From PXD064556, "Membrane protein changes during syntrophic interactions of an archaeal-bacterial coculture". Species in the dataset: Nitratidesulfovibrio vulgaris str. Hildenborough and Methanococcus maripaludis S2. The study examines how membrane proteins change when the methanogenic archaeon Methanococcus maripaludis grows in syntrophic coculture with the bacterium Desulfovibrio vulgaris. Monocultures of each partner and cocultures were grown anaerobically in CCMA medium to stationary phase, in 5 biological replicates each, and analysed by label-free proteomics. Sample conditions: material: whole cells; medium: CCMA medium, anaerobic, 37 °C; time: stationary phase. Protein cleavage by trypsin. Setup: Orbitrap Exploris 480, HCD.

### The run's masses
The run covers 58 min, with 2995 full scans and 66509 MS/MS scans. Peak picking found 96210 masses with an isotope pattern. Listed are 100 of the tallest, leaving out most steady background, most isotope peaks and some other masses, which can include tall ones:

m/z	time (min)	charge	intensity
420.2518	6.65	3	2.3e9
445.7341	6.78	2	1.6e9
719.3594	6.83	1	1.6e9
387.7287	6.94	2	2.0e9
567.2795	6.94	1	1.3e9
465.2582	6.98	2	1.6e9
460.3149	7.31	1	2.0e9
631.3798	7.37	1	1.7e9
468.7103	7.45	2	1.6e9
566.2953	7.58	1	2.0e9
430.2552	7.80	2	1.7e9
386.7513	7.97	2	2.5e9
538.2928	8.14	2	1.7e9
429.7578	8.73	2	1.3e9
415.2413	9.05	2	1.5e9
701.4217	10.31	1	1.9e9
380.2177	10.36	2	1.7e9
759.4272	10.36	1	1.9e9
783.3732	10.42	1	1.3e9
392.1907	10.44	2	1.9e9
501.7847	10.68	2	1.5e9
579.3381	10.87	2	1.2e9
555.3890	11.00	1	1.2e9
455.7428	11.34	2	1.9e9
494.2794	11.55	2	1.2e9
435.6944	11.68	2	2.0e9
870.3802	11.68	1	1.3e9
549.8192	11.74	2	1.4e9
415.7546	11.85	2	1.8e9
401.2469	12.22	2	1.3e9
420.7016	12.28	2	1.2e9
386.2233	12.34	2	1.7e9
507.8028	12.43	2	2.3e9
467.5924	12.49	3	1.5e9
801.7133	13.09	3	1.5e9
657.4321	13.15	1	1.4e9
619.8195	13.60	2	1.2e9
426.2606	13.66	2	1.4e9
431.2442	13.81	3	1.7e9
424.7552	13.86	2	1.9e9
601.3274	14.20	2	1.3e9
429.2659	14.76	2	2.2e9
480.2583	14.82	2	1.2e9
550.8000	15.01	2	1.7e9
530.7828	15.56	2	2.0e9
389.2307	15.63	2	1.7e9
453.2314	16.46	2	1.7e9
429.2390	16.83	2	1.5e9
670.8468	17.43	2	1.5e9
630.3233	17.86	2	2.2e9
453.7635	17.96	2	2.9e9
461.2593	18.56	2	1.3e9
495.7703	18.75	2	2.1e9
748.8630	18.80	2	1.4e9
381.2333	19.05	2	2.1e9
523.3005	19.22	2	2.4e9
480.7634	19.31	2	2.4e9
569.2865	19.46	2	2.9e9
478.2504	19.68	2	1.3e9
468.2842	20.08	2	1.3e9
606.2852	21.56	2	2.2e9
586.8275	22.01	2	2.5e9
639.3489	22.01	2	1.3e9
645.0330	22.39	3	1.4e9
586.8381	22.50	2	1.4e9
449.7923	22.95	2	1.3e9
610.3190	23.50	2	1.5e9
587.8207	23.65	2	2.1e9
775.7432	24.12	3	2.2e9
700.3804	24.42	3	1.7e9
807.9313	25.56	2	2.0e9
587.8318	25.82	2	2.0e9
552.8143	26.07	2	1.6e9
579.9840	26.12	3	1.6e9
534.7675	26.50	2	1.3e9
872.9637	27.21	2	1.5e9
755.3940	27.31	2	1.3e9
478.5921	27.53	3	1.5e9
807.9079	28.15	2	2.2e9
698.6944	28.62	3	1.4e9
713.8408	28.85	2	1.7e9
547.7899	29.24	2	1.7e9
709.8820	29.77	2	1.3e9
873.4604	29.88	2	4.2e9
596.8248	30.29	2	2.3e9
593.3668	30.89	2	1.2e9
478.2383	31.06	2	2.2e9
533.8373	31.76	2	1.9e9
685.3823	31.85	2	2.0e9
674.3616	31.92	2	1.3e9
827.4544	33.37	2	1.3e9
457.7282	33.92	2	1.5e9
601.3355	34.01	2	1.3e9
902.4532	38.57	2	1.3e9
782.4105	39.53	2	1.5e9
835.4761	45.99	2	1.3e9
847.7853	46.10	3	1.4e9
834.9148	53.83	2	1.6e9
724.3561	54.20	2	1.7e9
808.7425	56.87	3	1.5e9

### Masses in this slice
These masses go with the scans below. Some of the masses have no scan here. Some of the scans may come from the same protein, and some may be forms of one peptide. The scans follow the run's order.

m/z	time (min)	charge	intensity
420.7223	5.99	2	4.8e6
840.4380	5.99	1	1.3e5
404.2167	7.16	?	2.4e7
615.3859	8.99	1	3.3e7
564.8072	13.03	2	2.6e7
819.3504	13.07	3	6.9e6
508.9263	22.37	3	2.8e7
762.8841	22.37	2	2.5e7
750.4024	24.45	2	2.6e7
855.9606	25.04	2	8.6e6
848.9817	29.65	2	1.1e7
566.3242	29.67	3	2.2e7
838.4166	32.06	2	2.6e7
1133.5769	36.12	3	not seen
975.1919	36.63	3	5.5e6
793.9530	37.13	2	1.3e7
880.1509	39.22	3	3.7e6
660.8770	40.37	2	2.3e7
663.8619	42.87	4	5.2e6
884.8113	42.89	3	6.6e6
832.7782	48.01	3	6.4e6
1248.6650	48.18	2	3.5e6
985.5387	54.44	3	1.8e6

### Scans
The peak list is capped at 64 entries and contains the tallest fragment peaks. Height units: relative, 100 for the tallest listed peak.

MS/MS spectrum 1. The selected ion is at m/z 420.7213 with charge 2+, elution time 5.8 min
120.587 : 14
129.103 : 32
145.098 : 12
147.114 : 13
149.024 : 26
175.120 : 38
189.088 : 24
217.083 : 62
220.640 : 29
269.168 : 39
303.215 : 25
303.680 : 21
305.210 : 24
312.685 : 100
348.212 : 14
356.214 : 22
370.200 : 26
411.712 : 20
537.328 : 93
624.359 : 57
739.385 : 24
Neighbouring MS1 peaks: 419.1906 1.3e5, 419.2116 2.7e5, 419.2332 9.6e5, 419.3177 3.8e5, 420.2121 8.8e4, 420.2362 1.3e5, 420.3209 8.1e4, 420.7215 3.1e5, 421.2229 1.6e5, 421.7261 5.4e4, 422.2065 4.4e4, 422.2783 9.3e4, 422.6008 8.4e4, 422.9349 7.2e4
Ion assignments: 175.120 (y1) | 303.215 (y2) | 537.328 (y4) | 269.168 (y4^2) | 624.359 (y5) | 312.685 (y5^2) | 739.385 (y6) | 370.200 (y6^2) | 217.083 (b2) | 303.680 (y5-H2O^2) | 189.088 (a2) | 411.712 (parent-H2O^2)
Possible identities:
  TDSPHKR, probability 99%
Source protein: Agmatinase, putative (DVU_0421, Q72EZ7, Nitratidesulfovibrio vulgaris)

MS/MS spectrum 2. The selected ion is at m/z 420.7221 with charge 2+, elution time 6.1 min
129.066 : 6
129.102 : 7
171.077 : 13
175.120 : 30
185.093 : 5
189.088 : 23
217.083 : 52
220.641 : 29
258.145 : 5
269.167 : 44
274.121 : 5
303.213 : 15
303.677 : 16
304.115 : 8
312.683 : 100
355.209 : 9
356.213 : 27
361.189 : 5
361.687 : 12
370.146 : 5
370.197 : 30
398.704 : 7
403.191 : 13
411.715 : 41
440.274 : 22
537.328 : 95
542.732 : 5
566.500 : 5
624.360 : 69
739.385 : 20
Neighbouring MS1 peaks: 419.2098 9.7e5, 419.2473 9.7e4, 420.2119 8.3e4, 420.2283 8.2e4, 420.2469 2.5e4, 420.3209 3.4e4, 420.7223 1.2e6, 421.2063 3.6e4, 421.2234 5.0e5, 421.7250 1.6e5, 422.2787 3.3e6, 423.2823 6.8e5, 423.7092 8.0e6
Same precursor as scan 1 and at about the same time. Recurring here: that scan's y1, y2, y4, y4^2, y5, y5^2, y6 and y6^2.
Ion assignments: 175.120 (y1) | 303.213 (y2) | 440.274 (y3) | 537.328 (y4) | 269.167 (y4^2) | 624.360 (y5) | 312.683 (y5^2) | 739.385 (y6) | 370.197 (y6^2) | 217.083 (b2) | 304.115 (b3) | 303.677 (y5-H2O^2) | 361.189 (y6-H2O^2) | 361.687 (y6-NH3^2) | 189.088 (a2) | 411.715 (parent-H2O^2) | 185.093 (int SP)
Possible identities:
  TDSPHKR, probability 99%
Source protein: Agmatinase, putative (DVU_0421, Q72EZ7, Nitratidesulfovibrio vulgaris)

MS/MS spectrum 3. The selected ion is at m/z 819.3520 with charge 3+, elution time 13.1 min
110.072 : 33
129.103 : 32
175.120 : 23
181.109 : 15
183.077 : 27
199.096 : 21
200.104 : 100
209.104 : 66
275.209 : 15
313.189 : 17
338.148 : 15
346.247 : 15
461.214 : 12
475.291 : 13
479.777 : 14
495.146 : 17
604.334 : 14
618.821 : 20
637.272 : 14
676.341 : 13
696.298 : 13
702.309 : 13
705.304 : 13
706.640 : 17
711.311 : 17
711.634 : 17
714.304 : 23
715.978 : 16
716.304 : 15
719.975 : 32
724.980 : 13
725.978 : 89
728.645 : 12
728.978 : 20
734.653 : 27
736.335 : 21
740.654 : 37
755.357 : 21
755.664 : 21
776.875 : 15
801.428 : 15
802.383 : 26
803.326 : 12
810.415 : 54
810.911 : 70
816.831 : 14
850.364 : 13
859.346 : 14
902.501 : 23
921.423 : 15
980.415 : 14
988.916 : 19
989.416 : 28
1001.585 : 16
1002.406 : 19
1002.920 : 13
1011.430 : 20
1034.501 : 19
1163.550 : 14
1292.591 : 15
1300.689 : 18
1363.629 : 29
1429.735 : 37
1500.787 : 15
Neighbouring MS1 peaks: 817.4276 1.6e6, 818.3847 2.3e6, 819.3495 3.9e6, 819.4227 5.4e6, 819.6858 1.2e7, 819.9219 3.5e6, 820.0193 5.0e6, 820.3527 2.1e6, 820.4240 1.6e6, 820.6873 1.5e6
Ion assignments: none made
Possible identities: unassigned
Several fragments fit a peptide of similar m/z: HAENNAVNAIEEAKK (2+), giving 209.104 (b2) | 275.209 (y2) | 338.148 (b3) | 346.247 (y3) | 475.291 (y4) | 604.334 (y5) | 637.272 (b6) | 736.335 (b7) | 921.423 (b9) | 1034.501 (b10) | 1163.550 (b11) | 1292.591 (b12) | 1300.689 (y12) | 1363.629 (b13) | 1429.735 (y13)

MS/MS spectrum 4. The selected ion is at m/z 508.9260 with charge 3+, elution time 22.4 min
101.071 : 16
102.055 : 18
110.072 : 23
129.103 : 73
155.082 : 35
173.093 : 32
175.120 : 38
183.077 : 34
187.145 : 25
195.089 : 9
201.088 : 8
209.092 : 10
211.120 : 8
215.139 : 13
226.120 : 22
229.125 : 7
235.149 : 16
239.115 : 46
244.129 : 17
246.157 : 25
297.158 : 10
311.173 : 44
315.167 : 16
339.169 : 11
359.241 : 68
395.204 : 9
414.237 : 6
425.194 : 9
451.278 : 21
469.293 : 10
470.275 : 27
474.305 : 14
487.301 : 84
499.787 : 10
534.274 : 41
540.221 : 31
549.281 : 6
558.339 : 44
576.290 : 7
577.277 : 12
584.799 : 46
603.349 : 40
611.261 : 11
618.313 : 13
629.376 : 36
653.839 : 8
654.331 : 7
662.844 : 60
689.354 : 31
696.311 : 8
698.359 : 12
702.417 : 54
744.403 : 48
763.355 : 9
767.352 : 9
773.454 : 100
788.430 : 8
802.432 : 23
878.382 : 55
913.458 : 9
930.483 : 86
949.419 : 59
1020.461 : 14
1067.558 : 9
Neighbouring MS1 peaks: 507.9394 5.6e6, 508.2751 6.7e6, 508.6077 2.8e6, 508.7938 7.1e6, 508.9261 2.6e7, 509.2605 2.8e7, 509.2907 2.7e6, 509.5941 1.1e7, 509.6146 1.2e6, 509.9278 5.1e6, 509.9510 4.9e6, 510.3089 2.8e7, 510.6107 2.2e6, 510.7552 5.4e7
Ion assignments: 175.120 (y1) | 246.157 (y2) | 359.241 (y3) | 487.301 (y4) | 558.339 (y5) | 629.376 (y6) | 744.403 (y7) | 930.483 (y8) | 534.274 (y9^2) | 584.799 (y10^2) | 662.844 (y12^2) | 698.359 (y13^2) | 201.088 (b2) | 469.293 (y4-H2O) | 470.275 (y4-NH3) | 913.458 (y8-NH3) | 576.290 (y10-NH3^2) | 653.839 (y12-H2O^2) | 654.331 (y12-NH3^2) | 689.354 (y13-H2O^2) | 183.077 (b2-H2O) | 339.169 (b4-H2O) | 577.277 (b6-H2O) | 763.355 (b7-H2O) | 878.382 (b8-H2O) | 949.419 (b9-H2O) | 1020.461 (b10-H2O) | 102.055 (a1) | 173.093 (a2) | 211.120 (int TH-CO) | 239.115 (int TH) | 395.204 (int GVTH) | 425.194 (int THW) | 540.221 (int THWD) | 101.071 (imm Q) | 110.072 (imm H)
Possible identities:
  EAGVTHWDAAQLAR, probability 99%
Source protein: Agmatinase, putative (DVU_0421, Q72EZ7, Nitratidesulfovibrio vulgaris)

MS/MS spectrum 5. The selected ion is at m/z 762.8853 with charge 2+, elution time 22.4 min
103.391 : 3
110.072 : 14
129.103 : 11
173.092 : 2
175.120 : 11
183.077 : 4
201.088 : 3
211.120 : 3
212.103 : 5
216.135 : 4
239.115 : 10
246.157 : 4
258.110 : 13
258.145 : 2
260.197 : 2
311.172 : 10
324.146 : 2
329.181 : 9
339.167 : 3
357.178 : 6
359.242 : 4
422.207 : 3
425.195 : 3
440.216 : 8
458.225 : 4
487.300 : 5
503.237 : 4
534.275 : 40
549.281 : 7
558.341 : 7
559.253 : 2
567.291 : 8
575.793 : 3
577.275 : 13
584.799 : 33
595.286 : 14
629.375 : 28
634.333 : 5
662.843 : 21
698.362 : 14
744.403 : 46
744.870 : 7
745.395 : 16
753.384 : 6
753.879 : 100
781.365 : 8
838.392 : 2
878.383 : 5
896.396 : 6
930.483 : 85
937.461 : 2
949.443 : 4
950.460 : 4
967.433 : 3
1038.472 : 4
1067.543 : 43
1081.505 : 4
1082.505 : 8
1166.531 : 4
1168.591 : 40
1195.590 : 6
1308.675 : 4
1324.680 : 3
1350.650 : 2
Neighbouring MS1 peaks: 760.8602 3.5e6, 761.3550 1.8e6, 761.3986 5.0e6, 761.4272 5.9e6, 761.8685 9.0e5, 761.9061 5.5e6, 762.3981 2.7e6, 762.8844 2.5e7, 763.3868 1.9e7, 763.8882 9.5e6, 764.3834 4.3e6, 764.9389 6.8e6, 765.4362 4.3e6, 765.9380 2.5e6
The same neutral mass as scan 4, at another charge and at about the same time. The peaks in common include that scan's y5, y6, y7, y8, y9^2, y10^2, y12^2 and y13^2.
Ion assignments: 175.120 (y1) | 246.157 (y2) | 359.242 (y3) | 487.300 (y4) | 558.341 (y5) | 629.375 (y6) | 744.403 (y7) | 930.483 (y8) | 1067.543 (y9) | 534.275 (y9^2) | 1168.591 (y10) | 584.799 (y10^2) | 634.333 (y11^2) | 1324.680 (y12) | 662.843 (y12^2) | 698.362 (y13^2) | 201.088 (b2) | 258.110 (b3) | 357.178 (b4) | 458.225 (b5) | 595.286 (b6) | 781.365 (b7) | 896.396 (b8) | 967.433 (b9) | 1038.472 (b10) | 1166.531 (b11) | 1350.650 (b13) | 575.793 (y10-H2O^2) | 183.077 (b2-H2O) | 339.167 (b4-H2O) | 440.216 (b5-H2O) | 577.275 (b6-H2O) | 878.383 (b8-H2O) | 173.092 (a2) | 329.181 (a4) | 567.291 (a6) | 753.879 (parent-H2O^2) | 211.120 (int TH-CO) | 239.115 (int TH) | 258.145 (int GVT) | 324.146 (int HW) | 425.195 (int THW) | 110.072 (imm H)
Possible identities:
  EAGVTHWDAAQLAR, probability 99%
Source protein: Agmatinase, putative (DVU_0421, Q72EZ7, Nitratidesulfovibrio vulgaris)

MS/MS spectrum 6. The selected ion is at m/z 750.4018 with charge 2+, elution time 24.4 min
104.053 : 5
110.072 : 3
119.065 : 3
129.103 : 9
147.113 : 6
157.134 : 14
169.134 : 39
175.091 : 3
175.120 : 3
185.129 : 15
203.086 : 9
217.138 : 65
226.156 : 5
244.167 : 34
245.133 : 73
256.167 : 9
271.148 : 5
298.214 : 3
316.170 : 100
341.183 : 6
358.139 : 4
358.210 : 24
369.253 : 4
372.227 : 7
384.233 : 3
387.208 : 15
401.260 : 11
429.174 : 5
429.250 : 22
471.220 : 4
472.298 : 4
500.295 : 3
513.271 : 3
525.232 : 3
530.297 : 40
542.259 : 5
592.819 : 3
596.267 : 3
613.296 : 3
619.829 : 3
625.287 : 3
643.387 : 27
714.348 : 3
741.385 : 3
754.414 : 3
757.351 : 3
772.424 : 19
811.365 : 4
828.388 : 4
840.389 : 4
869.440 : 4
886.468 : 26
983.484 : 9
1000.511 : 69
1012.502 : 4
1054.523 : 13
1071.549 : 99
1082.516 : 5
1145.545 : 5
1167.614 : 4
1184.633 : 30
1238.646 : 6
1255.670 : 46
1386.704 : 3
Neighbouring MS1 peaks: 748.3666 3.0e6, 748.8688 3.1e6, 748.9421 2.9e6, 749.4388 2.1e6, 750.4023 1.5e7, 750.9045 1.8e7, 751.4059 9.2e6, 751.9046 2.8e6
Ion assignments: 147.113 (y1) | 244.167 (y2) | 358.210 (y3) | 530.297 (y5) | 772.424 (y7) | 886.468 (y8) | 1000.511 (y9) | 1184.633 (y11) | 592.819 (y11^2) | 1255.670 (y12) | 1386.704 (y13) | 245.133 (b2) | 316.170 (b3) | 500.295 (b5) | 1071.549 (b10) | 129.103 (y1-H2O) | 226.156 (y2-H2O) | 341.183 (y3-NH3) | 513.271 (y5-NH3) | 754.414 (y7-H2O) | 869.440 (y8-NH3) | 983.484 (y9-NH3) | 1167.614 (y11-NH3) | 1238.646 (y12-NH3) | 619.829 (y12-NH3^2) | 840.389 (b8-NH3) | 1054.523 (b10-NH3) | 217.138 (a2) | 472.298 (a5) | 157.134 (int AL-CO) | 175.091 (int MA-CO) | 185.129 (int AL) | 203.086 (int MA) | 256.167 (int ALA) | 358.139 (int NNE) | 387.208 (int MALA) | 429.174 (int ANNE) | 471.220 (int NNEI) | 104.053 (imm M)
Possible identities:
  LMALANNEITANPK, probability 99%
Source protein: Conserved hypothetical Archael protein (MMP1260, Q6LXT7, Methanococcus maripaludis)

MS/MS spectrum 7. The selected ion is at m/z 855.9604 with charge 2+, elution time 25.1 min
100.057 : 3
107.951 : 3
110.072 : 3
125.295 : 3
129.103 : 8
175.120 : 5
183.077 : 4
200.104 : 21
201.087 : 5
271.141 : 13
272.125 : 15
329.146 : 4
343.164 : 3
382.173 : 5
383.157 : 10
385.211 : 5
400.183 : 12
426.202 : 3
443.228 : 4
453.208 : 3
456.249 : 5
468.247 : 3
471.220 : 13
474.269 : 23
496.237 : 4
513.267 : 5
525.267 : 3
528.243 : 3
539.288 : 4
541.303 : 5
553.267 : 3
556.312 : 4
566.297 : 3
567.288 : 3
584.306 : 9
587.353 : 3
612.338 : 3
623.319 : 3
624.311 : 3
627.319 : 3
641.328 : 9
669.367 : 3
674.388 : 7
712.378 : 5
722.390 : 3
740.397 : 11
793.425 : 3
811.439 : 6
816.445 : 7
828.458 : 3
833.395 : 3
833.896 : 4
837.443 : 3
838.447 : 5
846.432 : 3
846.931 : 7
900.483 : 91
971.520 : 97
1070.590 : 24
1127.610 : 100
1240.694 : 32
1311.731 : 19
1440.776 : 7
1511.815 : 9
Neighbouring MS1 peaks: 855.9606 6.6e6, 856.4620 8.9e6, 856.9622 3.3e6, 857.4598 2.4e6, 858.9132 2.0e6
Ion assignments: 175.120 (y1) | 474.269 (y4) | 587.353 (y5) | 674.388 (y6) | 900.483 (y8) | 971.520 (y9) | 1070.590 (y10) | 1127.610 (y11) | 1240.694 (y12) | 1311.731 (y13) | 1440.776 (y14) | 1511.815 (y15) | 200.104 (b2) | 271.141 (b3) | 400.183 (b4) | 471.220 (b5) | 584.306 (b6) | 641.328 (b7) | 740.397 (b8) | 811.439 (b9) | 612.338 (y12-NH3^2) | 712.378 (y14-NH3^2) | 183.077 (b2-NH3) | 382.173 (b4-H2O) | 383.157 (b4-NH3) | 453.208 (b5-H2O) | 566.297 (b6-H2O) | 623.319 (b7-H2O) | 722.390 (b8-H2O) | 793.425 (b9-H2O) | 443.228 (a5) | 556.312 (a6) | 201.087 (int AE) | 272.125 (int AEA) | 329.146 (int QAE) | 385.211 (int AEAL)
Possible identities:
  AQAEALGVAPESLPTTR, probability 99%
Source protein: Probable membrane transporter protein (DVU_0770, Q72E09, Nitratidesulfovibrio vulgaris)

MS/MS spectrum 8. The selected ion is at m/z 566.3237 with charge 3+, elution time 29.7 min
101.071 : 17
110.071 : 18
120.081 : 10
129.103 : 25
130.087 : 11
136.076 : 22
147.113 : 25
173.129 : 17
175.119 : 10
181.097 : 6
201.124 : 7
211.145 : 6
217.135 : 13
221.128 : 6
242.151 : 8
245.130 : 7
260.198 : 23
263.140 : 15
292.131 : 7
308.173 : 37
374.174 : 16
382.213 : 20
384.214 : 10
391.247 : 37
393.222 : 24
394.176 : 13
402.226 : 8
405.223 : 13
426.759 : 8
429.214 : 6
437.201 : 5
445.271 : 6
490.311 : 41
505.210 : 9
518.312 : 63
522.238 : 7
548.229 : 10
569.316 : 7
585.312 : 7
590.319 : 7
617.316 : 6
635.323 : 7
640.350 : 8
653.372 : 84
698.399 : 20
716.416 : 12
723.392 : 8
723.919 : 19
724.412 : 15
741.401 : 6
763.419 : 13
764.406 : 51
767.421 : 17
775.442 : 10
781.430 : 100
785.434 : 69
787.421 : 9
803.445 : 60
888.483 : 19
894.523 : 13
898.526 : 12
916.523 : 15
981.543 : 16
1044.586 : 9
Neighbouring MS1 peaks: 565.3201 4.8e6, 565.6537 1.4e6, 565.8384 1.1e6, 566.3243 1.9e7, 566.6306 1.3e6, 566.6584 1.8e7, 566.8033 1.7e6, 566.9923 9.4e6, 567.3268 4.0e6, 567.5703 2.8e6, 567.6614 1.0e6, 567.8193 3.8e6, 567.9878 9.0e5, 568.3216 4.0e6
Ion assignments: 147.113 (y1) | 260.198 (y2) | 490.311 (y4) | 653.372 (y5) | 781.430 (y6) | 894.523 (y7) | 981.543 (y8) | 590.319 (y10^2) | 308.173 (b3) | 405.223 (b4) | 518.312 (b5) | 716.416 (b7) | 803.445 (b8) | 402.226 (b8^2) | 916.523 (b9) | 1044.586 (b10) | 129.103 (y1-H2O) | 130.087 (y1-NH3) | 764.406 (y6-NH3) | 698.399 (b7-H2O) | 785.434 (b8-H2O) | 393.222 (b8-H2O^2) | 898.526 (b9-H2O) | 767.421 (b14-NH3^2) | 173.129 (int SI-CO) | 201.124 (int SI) | 211.145 (int PL) | 242.151 (int IQ) | 263.140 (int YV) | 292.131 (int QY) | 522.238 (int QYVM) | 101.071 (imm Q) | 110.071 (imm H) | 136.076 (imm Y)
Possible identities:
  IGHPLPTSIQYVMIK, probability 99%
Source protein: Conserved hypothetical Archael protein (MMP1260, Q6LXT7, Methanococcus maripaludis)

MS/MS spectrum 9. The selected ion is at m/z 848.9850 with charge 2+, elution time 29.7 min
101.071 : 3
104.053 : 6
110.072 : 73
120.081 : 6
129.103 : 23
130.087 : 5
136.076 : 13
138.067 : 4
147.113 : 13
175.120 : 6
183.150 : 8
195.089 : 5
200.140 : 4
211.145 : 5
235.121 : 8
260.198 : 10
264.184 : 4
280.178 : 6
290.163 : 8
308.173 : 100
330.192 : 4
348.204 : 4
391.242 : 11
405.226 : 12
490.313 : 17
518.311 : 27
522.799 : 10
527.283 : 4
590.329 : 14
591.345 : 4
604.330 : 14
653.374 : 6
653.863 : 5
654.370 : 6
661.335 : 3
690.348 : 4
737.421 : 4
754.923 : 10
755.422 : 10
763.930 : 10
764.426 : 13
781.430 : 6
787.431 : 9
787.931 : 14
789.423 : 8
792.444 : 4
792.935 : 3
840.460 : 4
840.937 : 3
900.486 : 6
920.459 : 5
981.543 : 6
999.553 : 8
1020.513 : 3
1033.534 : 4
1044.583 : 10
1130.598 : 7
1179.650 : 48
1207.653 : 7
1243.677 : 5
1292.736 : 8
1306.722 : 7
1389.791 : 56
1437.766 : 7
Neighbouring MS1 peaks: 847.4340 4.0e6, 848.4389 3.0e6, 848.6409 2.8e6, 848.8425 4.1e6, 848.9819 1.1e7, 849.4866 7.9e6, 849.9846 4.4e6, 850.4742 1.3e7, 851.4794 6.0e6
The same neutral mass as scan 8, in a different charge state and at about the same time. Shared peaks include that scan's b10, y1, y2, y4, y5, y6, y8 and y10^2.
Ion assignments: 147.113 (y1) | 260.198 (y2) | 391.242 (y3) | 490.313 (y4) | 653.374 (y5) | 781.430 (y6) | 981.543 (y8) | 1179.650 (y10) | 590.329 (y10^2) | 1292.736 (y11) | 1389.791 (y12) | 763.930 (y13^2) | 792.444 (y14^2) | 308.173 (b3) | 405.226 (b4) | 518.311 (b5) | 1044.583 (b10) | 522.799 (b10^2) | 1207.653 (b11) | 604.330 (b11^2) | 1306.722 (b12) | 653.863 (b12^2) | 1437.766 (b13) | 129.103 (y1-H2O) | 130.087 (y1-NH3) | 754.923 (y13-H2O^2) | 755.422 (y13-NH3^2) | 290.163 (b3-H2O) | 280.178 (a3) | 840.460 (parent-NH3^2) | 183.150 (int PL-CO) | 195.089 (int GH) | 211.145 (int PL) | 235.121 (int HP) | 348.204 (int HPL) | 527.283 (int PTSIQ) | 690.348 (int PTSIQY) | 101.071 (imm Q) | 104.053 (imm M) | 110.072 (imm H) | 136.076 (imm Y) | 654.370 (b12^2 M+1) | 764.426 (y13^2 M+1)
Possible identities:
  IGHPLPTSIQYVMIK, probability 99%
Source protein: Conserved hypothetical Archael protein (MMP1260, Q6LXT7, Methanococcus maripaludis)

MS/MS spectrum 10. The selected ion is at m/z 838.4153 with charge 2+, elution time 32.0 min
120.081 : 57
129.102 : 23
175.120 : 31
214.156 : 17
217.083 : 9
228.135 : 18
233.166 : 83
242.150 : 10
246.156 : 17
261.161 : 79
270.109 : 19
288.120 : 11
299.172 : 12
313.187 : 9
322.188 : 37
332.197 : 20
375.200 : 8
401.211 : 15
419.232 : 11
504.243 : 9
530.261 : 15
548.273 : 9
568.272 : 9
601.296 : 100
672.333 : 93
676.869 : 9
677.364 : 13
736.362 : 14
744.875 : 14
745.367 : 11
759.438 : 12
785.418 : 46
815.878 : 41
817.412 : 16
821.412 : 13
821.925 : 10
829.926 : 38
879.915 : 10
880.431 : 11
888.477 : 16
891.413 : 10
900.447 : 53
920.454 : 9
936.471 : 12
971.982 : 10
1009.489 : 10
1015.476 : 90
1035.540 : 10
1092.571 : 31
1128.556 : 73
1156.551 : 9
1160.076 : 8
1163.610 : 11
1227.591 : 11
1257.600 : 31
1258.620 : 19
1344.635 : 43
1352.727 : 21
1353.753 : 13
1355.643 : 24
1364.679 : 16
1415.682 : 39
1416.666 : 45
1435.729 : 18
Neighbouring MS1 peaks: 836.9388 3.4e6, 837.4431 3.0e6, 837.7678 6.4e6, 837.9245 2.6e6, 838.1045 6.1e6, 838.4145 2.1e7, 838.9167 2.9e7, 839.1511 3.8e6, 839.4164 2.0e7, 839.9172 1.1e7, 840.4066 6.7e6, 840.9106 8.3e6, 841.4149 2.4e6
Ion assignments: 175.120 (y1) | 246.156 (y2) | 375.200 (y3) | 504.243 (y4) | 601.296 (y5) | 672.333 (y6) | 785.418 (y7) | 900.447 (y8) | 1015.476 (y9) | 1128.556 (y10) | 1257.600 (y11) | 1344.635 (y12) | 1415.682 (y13) | 261.161 (b2) | 332.197 (b3) | 419.232 (b4) | 548.273 (b5) | 891.413 (b8) | 530.261 (b5-H2O) | 233.166 (a2) | 217.083 (int SE) | 270.109 (int ASE-H2O) | 288.120 (int ASE) | 120.081 (imm F)
Possible identities:
  FLASELDDIAPEEAR, probability 99%
Source protein: Agmatinase, putative (DVU_0421, Q72EZ7, Nitratidesulfovibrio vulgaris)
Probable second peptide in the scan: QIASNAGFEGSIVVER (2+), giving 242.150 (b2) | 313.187 (b3) | 759.438 (y7) | 888.477 (y8) | 1092.571 (y10) | 1163.610 (y11) | 1364.679 (y13) | 1435.729 (y14)

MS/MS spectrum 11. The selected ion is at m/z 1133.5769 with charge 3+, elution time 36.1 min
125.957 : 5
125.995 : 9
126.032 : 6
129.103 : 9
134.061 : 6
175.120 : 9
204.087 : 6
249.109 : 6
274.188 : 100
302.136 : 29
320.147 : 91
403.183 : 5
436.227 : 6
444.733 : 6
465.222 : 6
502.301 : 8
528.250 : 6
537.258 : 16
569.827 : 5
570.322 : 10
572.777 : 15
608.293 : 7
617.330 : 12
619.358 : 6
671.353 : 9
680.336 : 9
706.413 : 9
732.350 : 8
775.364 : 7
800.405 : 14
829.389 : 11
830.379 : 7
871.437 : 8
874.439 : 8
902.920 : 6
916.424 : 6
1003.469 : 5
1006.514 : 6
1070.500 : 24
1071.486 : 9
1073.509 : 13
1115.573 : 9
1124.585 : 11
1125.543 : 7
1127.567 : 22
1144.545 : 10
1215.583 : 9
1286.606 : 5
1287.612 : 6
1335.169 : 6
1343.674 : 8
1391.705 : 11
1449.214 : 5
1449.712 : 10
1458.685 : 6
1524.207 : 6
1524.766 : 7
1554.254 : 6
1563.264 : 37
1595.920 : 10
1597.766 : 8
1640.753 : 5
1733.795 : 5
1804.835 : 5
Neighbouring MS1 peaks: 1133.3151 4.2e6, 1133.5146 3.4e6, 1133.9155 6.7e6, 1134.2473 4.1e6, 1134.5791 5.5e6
Ion assignments: none made
Possible identities: unassigned

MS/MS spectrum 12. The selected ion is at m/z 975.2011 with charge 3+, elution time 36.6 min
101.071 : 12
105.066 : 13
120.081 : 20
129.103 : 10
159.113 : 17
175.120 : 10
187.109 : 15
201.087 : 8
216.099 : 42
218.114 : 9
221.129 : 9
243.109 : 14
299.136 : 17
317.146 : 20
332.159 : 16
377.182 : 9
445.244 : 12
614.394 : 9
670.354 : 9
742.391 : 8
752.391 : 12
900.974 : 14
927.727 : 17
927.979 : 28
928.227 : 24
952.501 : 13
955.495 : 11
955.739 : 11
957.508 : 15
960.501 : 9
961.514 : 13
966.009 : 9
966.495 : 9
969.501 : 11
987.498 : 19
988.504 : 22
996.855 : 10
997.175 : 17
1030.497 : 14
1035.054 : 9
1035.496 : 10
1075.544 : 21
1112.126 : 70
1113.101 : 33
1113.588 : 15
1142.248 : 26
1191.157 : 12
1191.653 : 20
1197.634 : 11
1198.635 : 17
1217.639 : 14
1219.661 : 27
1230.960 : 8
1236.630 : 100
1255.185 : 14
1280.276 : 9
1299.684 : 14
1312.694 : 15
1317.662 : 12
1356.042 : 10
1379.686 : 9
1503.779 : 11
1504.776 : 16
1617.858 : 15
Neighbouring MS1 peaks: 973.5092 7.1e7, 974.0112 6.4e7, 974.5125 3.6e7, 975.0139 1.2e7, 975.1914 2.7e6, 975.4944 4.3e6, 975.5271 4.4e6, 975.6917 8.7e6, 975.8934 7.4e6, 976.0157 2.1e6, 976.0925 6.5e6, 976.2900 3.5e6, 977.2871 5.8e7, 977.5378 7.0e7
Ion assignments: 175.120 (y1) | 900.974 (y17^2) | 957.508 (y18^2) | 1112.126 (y21^2) | 1191.157 (y23^2) | 1219.661 (y24^2) | 1255.185 (y25^2) | 1312.694 (y26^2) | 187.109 (b2) | 1503.779 (b16) | 752.391 (b16^2) | 159.113 (a2) | 969.501 (parent-NH3^3) | 216.099 (int GGT) | 1191.653 (y23^2 M+1) | 1504.776 (b16 M+1)
Possible identities:
  SVLDAGGTPVLLGGEHTVTYGALAALRER, probability 90%
Source protein: Agmatinase, putative (DVU_0421, Q72EZ7, Nitratidesulfovibrio vulgaris)

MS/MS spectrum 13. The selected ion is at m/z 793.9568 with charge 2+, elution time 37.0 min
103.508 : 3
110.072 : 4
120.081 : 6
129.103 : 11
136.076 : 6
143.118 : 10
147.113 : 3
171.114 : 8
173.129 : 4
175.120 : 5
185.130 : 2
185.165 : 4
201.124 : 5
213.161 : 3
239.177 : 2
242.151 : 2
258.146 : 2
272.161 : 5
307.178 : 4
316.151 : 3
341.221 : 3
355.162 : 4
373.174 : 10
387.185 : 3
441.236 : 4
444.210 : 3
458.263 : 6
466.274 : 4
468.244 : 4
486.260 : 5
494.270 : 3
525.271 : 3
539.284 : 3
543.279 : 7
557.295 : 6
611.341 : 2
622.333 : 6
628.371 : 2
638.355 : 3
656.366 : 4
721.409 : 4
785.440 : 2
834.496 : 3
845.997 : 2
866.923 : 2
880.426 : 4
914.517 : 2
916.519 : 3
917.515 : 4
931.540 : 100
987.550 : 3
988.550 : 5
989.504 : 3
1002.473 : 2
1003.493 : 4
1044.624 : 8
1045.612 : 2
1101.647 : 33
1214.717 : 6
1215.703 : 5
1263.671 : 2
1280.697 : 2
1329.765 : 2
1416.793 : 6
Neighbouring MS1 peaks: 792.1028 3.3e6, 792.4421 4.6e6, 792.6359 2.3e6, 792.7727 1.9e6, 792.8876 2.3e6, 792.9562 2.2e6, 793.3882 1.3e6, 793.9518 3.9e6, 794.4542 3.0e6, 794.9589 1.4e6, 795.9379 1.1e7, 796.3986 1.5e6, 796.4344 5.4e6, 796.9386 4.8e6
Ion assignments: 175.120 (y1) | 494.270 (y4) | 622.333 (y5) | 721.409 (y6) | 834.496 (y7) | 931.540 (y8) | 466.274 (y8^2) | 1044.624 (y9) | 1101.647 (y10) | 1329.765 (y12) | 1416.793 (y13) | 171.114 (b2) | 258.146 (b3) | 373.174 (b4) | 486.260 (b5) | 543.279 (b6) | 656.366 (b7) | 914.517 (y8-NH3) | 355.162 (b4-H2O) | 468.244 (b5-H2O) | 525.271 (b6-H2O) | 638.355 (b7-H2O) | 143.118 (a2) | 458.263 (a5) | 628.371 (a7) | 785.440 (parent-NH3^2) | 185.165 (int LV-CO) | 213.161 (int LV) | 316.151 (int SDL) | 341.221 (int LVQ) | 136.076 (imm Y)
Possible identities:
  AVSDLGLPLVQYGVR, probability 99%
Source protein: Agmatinase, putative (DVU_0421, Q72EZ7, Nitratidesulfovibrio vulgaris)

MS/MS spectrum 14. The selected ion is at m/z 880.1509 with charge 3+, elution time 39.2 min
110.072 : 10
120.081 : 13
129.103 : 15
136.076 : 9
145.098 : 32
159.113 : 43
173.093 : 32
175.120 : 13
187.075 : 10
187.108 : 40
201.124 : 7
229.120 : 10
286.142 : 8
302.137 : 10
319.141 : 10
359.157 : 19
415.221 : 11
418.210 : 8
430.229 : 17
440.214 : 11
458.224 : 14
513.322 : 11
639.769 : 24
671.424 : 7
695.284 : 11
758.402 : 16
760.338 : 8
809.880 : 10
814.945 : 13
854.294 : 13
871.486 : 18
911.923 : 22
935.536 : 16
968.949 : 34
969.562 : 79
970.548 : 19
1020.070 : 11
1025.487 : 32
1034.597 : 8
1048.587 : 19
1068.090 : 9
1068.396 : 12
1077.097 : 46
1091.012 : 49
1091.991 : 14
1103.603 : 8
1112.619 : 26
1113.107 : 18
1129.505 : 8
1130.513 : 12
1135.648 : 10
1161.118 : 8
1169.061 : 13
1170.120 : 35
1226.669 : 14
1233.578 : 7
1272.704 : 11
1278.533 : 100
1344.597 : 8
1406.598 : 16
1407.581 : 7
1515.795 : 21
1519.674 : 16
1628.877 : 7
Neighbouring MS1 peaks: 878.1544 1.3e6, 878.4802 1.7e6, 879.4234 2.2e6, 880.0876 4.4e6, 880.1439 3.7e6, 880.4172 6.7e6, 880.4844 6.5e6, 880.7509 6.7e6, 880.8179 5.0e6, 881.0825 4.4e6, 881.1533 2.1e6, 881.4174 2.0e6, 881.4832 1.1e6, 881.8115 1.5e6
Against scan 12, this peptide measures about 285.15 Da lighter. Shared peaks include scan 12's b2 and y1. Shifted by that mass, divided by the ion's charge: scan 12's y17^2 to 758.402 (y15^2 here), y18^2 to 814.945 (y16^2 here), y21^2 to 969.562 (y19^2 here), y23^2 to 1048.587 (y21^2 here), y24^2 to 1077.097 (y22^2 here).
Ion assignments: 175.120 (y1) | 671.424 (y7) | 935.536 (y9) | 1034.597 (y10) | 1135.648 (y11) | 1272.704 (y12) | 1515.795 (y15) | 758.402 (y15^2) | 1628.877 (y16) | 814.945 (y16^2) | 871.486 (y17^2) | 969.562 (y19^2) | 1020.070 (y20^2) | 1048.587 (y21^2) | 1077.097 (y22^2) | 1112.619 (y23^2) | 1170.120 (y24^2) | 1226.669 (y25^2) | 187.108 (b2) | 415.221 (b4) | 1068.090 (y22-H2O^2) | 1103.603 (y23-H2O^2) | 1161.118 (y24-H2O^2) | 159.113 (a2) | 201.124 (int TV) | 229.120 (int LD) | 110.072 (imm H) | 136.076 (imm Y)
Possible identities:
  SVLDAGGTPVLLGGEHTVTYGALAALR, probability 99%
Source protein: Agmatinase, putative (DVU_0421, Q72EZ7, Nitratidesulfovibrio vulgaris)

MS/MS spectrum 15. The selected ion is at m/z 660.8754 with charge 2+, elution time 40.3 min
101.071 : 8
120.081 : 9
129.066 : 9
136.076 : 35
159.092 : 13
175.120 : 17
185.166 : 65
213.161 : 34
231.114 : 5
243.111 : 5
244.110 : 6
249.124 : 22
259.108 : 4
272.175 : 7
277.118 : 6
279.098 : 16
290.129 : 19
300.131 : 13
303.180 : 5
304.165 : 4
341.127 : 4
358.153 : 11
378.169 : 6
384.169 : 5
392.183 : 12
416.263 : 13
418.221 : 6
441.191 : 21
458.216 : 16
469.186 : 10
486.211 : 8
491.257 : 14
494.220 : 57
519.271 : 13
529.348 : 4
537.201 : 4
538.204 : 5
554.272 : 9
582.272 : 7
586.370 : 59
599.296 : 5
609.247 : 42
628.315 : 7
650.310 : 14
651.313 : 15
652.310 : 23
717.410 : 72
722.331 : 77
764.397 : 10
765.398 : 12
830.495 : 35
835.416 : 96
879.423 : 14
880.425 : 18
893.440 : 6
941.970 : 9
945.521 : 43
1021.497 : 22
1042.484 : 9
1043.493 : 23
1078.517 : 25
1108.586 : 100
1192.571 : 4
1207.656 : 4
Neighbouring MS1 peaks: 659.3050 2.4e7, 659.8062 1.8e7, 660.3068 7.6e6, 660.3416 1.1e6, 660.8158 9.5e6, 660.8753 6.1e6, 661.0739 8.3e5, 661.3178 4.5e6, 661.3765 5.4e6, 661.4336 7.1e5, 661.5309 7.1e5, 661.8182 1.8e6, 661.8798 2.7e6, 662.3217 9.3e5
Ion assignments: 175.120 (y1) | 303.180 (y2) | 416.263 (y3) | 529.348 (y4) | 586.370 (y5) | 717.410 (y6) | 830.495 (y7) | 945.521 (y8) | 1108.586 (y9) | 1207.656 (y10) | 213.161 (b2) | 491.257 (b4) | 185.166 (a2) | 378.169 (int VYD) | 392.183 (int YDI) | 101.071 (imm Q) | 136.076 (imm Y)
Possible identities:
  LVYDIMGIIQR, probability 99%
Source protein: Agmatinase, putative (DVU_0421, Q72EZ7, Nitratidesulfovibrio vulgaris)

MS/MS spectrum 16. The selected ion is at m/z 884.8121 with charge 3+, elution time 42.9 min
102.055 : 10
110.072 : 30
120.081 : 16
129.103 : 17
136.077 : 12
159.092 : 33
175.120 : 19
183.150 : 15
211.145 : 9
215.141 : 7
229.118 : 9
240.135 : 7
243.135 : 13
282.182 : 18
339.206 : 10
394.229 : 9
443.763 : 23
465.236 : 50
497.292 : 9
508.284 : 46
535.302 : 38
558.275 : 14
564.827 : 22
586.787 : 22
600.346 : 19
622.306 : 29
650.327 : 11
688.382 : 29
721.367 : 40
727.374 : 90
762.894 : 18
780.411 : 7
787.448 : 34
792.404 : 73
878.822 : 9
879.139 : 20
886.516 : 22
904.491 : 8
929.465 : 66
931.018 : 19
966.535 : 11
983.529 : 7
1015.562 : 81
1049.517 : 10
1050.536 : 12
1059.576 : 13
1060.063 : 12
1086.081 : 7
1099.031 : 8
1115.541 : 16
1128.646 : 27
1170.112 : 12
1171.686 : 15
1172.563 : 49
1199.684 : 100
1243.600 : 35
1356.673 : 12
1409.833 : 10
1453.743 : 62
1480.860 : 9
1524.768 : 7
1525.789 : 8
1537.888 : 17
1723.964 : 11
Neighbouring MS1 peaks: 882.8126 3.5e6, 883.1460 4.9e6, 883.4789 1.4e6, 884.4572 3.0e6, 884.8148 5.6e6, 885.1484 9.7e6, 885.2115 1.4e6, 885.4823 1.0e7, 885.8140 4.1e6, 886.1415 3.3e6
Ion assignments: 175.120 (y1) | 535.302 (y5) | 650.327 (y6) | 721.367 (y7) | 792.404 (y8) | 929.465 (y9) | 465.236 (y9^2) | 1115.541 (y10) | 558.275 (y10^2) | 1172.563 (y11) | 586.787 (y11^2) | 1243.600 (y12) | 622.306 (y12^2) | 1453.743 (y14) | 727.374 (y14^2) | 1524.768 (y15) | 762.894 (y15^2) | 688.382 (b6) | 787.448 (b7) | 394.229 (b7^2) | 886.516 (b8) | 443.763 (b8^2) | 1015.562 (b9) | 508.284 (b9^2) | 1128.646 (b10) | 564.827 (b10^2) | 1199.684 (b11) | 600.346 (b11^2) | 1409.833 (b13) | 1480.860 (b14) | 1537.888 (b15) | 1723.964 (b16) | 931.018 (b17^2) | 966.535 (b18^2) | 1171.686 (a11) | 879.139 (parent-NH3^3) | 183.150 (int PI-CO) | 211.145 (int PI) | 215.141 (int EL-CO) | 229.118 (int VE) | 243.135 (int EL) | 282.182 (int LAP) | 339.206 (int PIAG) | 102.055 (imm E) | 110.072 (imm H) | 120.081 (imm F) | 159.092 (imm W)
Possible identities:
  RVLGFDVVELAPIAGWHAADFAAAR, probability 99%
Source protein: Agmatinase, putative (DVU_0421, Q72EZ7, Nitratidesulfovibrio vulgaris)

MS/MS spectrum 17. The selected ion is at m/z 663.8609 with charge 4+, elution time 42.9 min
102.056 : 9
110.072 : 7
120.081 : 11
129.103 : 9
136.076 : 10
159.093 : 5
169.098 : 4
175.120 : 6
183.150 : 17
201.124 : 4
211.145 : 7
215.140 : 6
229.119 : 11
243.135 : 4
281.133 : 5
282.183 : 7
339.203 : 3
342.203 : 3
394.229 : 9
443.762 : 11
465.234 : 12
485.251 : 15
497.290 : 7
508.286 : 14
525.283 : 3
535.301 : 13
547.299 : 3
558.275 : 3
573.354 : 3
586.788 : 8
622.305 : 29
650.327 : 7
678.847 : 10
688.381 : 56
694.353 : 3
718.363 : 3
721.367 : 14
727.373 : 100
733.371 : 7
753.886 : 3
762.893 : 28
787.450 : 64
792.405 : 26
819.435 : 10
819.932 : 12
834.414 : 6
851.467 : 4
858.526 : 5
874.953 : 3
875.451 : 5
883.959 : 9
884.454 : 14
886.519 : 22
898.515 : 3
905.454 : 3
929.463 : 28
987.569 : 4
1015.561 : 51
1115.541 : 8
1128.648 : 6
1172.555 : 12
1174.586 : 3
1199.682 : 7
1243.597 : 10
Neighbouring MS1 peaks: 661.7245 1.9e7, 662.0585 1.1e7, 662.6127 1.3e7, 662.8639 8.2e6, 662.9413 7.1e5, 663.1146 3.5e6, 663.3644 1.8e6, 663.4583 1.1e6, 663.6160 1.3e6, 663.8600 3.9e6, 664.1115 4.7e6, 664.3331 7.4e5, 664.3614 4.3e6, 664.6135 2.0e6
The same neutral mass as scan 16, in a different charge state and at about the same time. Recurring here: that scan's y10, y10^2, y11, y11^2, y12, y12^2, y14^2 and y15^2.
Ion assignments: 175.120 (y1) | 535.301 (y5) | 650.327 (y6) | 721.367 (y7) | 792.405 (y8) | 929.463 (y9) | 465.234 (y9^2) | 1115.541 (y10) | 558.275 (y10^2) | 1172.555 (y11) | 586.788 (y11^2) | 1243.597 (y12) | 622.305 (y12^2) | 678.847 (y13^2) | 727.373 (y14^2) | 485.251 (y14^3) | 762.893 (y15^2) | 819.435 (y16^2) | 883.959 (y17^2) | 573.354 (b5) | 688.381 (b6) | 787.450 (b7) | 394.229 (b7^2) | 886.519 (b8) | 443.762 (b8^2) | 1015.561 (b9) | 508.286 (b9^2) | 1128.648 (b10) | 1199.682 (b11) | 718.363 (y14-H2O^2) | 753.886 (y15-H2O^2) | 874.953 (y17-H2O^2) | 875.451 (y17-NH3^2) | 858.526 (a8) | 987.569 (a9) | 169.098 (int AP) | 183.150 (int PI-CO) | 201.124 (int VE-CO) | 211.145 (int PI) | 215.140 (int EL-CO) | 229.119 (int VE) | 243.135 (int EL) | 282.183 (int LAP) | 339.203 (int PIAG) | 342.203 (int VEL) | 525.283 (int PIAGW) | 102.056 (imm E) | 110.072 (imm H) | 120.081 (imm F) | 159.093 (imm W) | 819.932 (y16^2 M+1) | 884.454 (y17^2 M+1)
Possible identities:
  RVLGFDVVELAPIAGWHAADFAAAR, probability 99%
Source protein: Agmatinase, putative (DVU_0421, Q72EZ7, Nitratidesulfovibrio vulgaris)

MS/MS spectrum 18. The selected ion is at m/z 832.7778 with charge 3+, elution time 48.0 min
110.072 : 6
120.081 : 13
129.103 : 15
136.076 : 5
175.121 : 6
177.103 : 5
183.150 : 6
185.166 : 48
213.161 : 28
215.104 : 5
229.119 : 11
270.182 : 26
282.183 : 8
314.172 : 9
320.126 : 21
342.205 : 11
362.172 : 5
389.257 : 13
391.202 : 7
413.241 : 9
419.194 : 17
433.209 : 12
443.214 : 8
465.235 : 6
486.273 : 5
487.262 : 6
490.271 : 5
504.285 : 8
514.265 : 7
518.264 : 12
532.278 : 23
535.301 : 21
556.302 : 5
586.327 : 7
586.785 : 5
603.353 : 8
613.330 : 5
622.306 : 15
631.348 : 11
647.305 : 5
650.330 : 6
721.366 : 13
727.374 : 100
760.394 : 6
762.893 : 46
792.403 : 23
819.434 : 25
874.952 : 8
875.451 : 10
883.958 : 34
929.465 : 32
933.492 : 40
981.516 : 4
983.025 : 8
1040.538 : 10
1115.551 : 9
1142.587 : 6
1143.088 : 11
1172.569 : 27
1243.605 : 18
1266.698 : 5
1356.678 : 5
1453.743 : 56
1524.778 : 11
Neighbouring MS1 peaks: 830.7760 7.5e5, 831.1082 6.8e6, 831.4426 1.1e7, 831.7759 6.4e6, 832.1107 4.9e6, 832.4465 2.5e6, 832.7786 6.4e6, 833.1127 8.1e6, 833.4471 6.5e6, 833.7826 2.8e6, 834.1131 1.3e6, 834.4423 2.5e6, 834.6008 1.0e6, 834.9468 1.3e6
Against scan 16, the neutral mass is about 156.10 Da lighter. The peaks in common include scan 16's y11, y11^2, y12, y12^2, y14, y14^2, y15 and y15^2. Moved by the same mass: scan 16's b6 to 532.278 (b5 here), b7 to 631.348 (b6 here).
Ion assignments: 175.121 (y1) | 535.301 (y5) | 650.330 (y6) | 721.366 (y7) | 792.403 (y8) | 929.465 (y9) | 465.235 (y9^2) | 1115.551 (y10) | 1172.569 (y11) | 586.785 (y11^2) | 1243.605 (y12) | 622.306 (y12^2) | 1356.678 (y13) | 1453.743 (y14) | 727.374 (y14^2) | 1524.778 (y15) | 762.893 (y15^2) | 819.434 (y16^2) | 883.958 (y17^2) | 933.492 (y18^2) | 983.025 (y19^2) | 1040.538 (y20^2) | 1142.587 (y22^2) | 213.161 (b2) | 270.182 (b3) | 532.278 (b5) | 631.348 (b6) | 981.516 (b19^2) | 874.952 (y17-H2O^2) | 875.451 (y17-NH3^2) | 514.265 (b5-H2O) | 185.166 (a2) | 504.285 (a5) | 603.353 (a6) | 215.104 (int DV) | 229.119 (int VE) | 282.183 (int LAP) | 314.172 (int DVV) | 320.126 (int GFD) | 342.205 (int VEL) | 362.172 (int FDV) | 413.241 (int VELA) | 419.194 (int GFDV) | 433.209 (int LGFD) | 443.214 (int DVVE) | 110.072 (imm H) | 120.081 (imm F) | 1143.088 (y22^2 M+1)
Possible identities:
  VLGFDVVELAPIAGWHAADFAAAR, probability 99%
Source protein: Agmatinase, putative (DVU_0421, Q72EZ7, Nitratidesulfovibrio vulgaris)

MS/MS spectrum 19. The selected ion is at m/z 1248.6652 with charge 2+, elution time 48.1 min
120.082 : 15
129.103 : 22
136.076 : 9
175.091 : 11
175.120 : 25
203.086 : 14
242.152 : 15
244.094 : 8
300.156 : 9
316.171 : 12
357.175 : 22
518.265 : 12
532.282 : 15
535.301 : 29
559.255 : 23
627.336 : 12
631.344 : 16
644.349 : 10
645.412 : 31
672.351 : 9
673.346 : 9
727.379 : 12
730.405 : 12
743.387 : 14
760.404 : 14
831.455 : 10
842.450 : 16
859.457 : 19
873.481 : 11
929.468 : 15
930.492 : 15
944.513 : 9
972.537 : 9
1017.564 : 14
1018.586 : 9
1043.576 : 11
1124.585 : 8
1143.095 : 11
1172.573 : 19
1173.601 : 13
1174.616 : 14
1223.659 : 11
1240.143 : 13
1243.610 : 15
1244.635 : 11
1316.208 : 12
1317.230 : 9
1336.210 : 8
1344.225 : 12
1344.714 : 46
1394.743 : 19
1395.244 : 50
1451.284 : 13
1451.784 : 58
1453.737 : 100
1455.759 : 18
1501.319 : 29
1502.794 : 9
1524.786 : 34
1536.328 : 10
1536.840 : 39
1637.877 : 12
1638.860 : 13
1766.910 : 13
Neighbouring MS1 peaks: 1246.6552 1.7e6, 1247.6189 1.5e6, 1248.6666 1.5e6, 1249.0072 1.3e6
The same neutral mass as scan 18, at another charge and at about the same time. Shared peaks include that scan's y1, y5, y9, y11, y12, y14, y14^2 and y15.
Ion assignments: 175.120 (y1) | 535.301 (y5) | 929.468 (y9) | 1172.573 (y11) | 1243.610 (y12) | 1453.737 (y14) | 727.379 (y14^2) | 1524.786 (y15) | 1637.877 (y16) | 1766.910 (y17) | 532.282 (b5) | 631.344 (b6) | 730.405 (b7) | 859.457 (b8) | 972.537 (b9) | 1043.576 (b10) | 518.265 (y5-NH3) | 1240.143 (parent-NH3^2) | 242.152 (int IAG) | 120.082 (imm F)
Possible identities:
  VLGFDVVELAPIAGWHAADFAAAR, probability 90%
Source protein: Agmatinase, putative (DVU_0421, Q72EZ7, Nitratidesulfovibrio vulgaris)
Probable second peptide in the scan: AMLQDIAVLTGGQVVSEDMGIKLENISVADLGTAKR (3+), giving 203.086 (b2) | 316.171 (b3) | 559.255 (b5) | 645.412 (y6) | 842.450 (b8)

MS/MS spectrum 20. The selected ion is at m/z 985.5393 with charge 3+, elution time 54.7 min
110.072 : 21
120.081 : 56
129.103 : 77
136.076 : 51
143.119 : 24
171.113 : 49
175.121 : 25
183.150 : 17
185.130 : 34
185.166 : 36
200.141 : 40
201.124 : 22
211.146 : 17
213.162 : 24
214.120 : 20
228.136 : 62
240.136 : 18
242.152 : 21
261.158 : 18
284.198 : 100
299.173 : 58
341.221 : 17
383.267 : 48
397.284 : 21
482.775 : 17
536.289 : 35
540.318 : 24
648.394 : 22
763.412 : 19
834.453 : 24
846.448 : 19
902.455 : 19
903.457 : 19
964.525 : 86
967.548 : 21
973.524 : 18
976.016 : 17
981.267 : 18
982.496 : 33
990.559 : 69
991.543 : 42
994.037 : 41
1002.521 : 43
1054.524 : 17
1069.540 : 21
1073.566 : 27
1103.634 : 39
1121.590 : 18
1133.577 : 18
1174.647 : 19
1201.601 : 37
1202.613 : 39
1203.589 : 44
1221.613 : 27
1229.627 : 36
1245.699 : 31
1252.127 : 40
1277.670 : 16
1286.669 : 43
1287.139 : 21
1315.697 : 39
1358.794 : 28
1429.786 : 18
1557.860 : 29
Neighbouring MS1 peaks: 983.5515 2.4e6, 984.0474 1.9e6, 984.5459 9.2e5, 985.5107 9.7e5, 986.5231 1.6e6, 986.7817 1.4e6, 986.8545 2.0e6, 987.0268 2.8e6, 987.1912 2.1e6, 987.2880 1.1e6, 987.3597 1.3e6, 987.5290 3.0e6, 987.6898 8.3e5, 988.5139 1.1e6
Ion assignments: none made
Possible identities: no peptide assigned

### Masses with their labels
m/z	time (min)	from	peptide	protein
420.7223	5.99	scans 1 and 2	TDSPHKR	Agmatinase, putative (Q72EZ7)
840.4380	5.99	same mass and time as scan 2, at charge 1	TDSPHKR	Agmatinase, putative (Q72EZ7)
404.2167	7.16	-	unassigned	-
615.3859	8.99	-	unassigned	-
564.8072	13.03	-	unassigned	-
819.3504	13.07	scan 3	unassigned	-
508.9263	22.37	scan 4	EAGVTHWDAAQLAR	Agmatinase, putative (Q72EZ7)
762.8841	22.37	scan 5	EAGVTHWDAAQLAR	Agmatinase, putative (Q72EZ7)
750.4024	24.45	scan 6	LMALANNEITANPK	Conserved hypothetical Archael protein (Q6LXT7)
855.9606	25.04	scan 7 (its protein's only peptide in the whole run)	AQAEALGVAPESLPTTR	Probable membrane transporter protein (Q72E09) (rests on one peptide)
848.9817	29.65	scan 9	IGHPLPTSIQYVMIK	Conserved hypothetical Archael protein (Q6LXT7)
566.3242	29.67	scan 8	IGHPLPTSIQYVMIK	Conserved hypothetical Archael protein (Q6LXT7)
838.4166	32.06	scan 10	FLASELDDIAPEEAR	Agmatinase, putative (Q72EZ7)
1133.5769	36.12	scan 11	unassigned	-
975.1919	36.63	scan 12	SVLDAGGTPVLLGGEHTVTYGALAALRER	Agmatinase, putative (Q72EZ7)
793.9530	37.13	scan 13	AVSDLGLPLVQYGVR	Agmatinase, putative (Q72EZ7)
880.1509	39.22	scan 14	SVLDAGGTPVLLGGEHTVTYGALAALR	Agmatinase, putative (Q72EZ7)
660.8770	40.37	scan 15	LVYDIMGIIQR	Agmatinase, putative (Q72EZ7)
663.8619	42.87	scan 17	RVLGFDVVELAPIAGWHAADFAAAR	Agmatinase, putative (Q72EZ7)
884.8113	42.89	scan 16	RVLGFDVVELAPIAGWHAADFAAAR	Agmatinase, putative (Q72EZ7)
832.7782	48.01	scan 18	VLGFDVVELAPIAGWHAADFAAAR	Agmatinase, putative (Q72EZ7)
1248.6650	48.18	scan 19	VLGFDVVELAPIAGWHAADFAAAR	Agmatinase, putative (Q72EZ7)
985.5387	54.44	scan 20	unassigned	-

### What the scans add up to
- Scans 1, 2, 4, 5, 10, 12, 13, 14, 15, 16, 17, 18 and 19: 9 peptides of Agmatinase, putative (DVU_0421, Q72EZ7, Nitratidesulfovibrio vulgaris). These scans cover residues 2-23, 94-122, 155-169, 181-194 and 252-287 of its 290 residues.
- Scans 6, 8 and 9: 2 peptides of Conserved hypothetical Archael protein (MMP1260, Q6LXT7, Methanococcus maripaludis). These scans cover residues 171-185 and 288-301 of its 382 residues.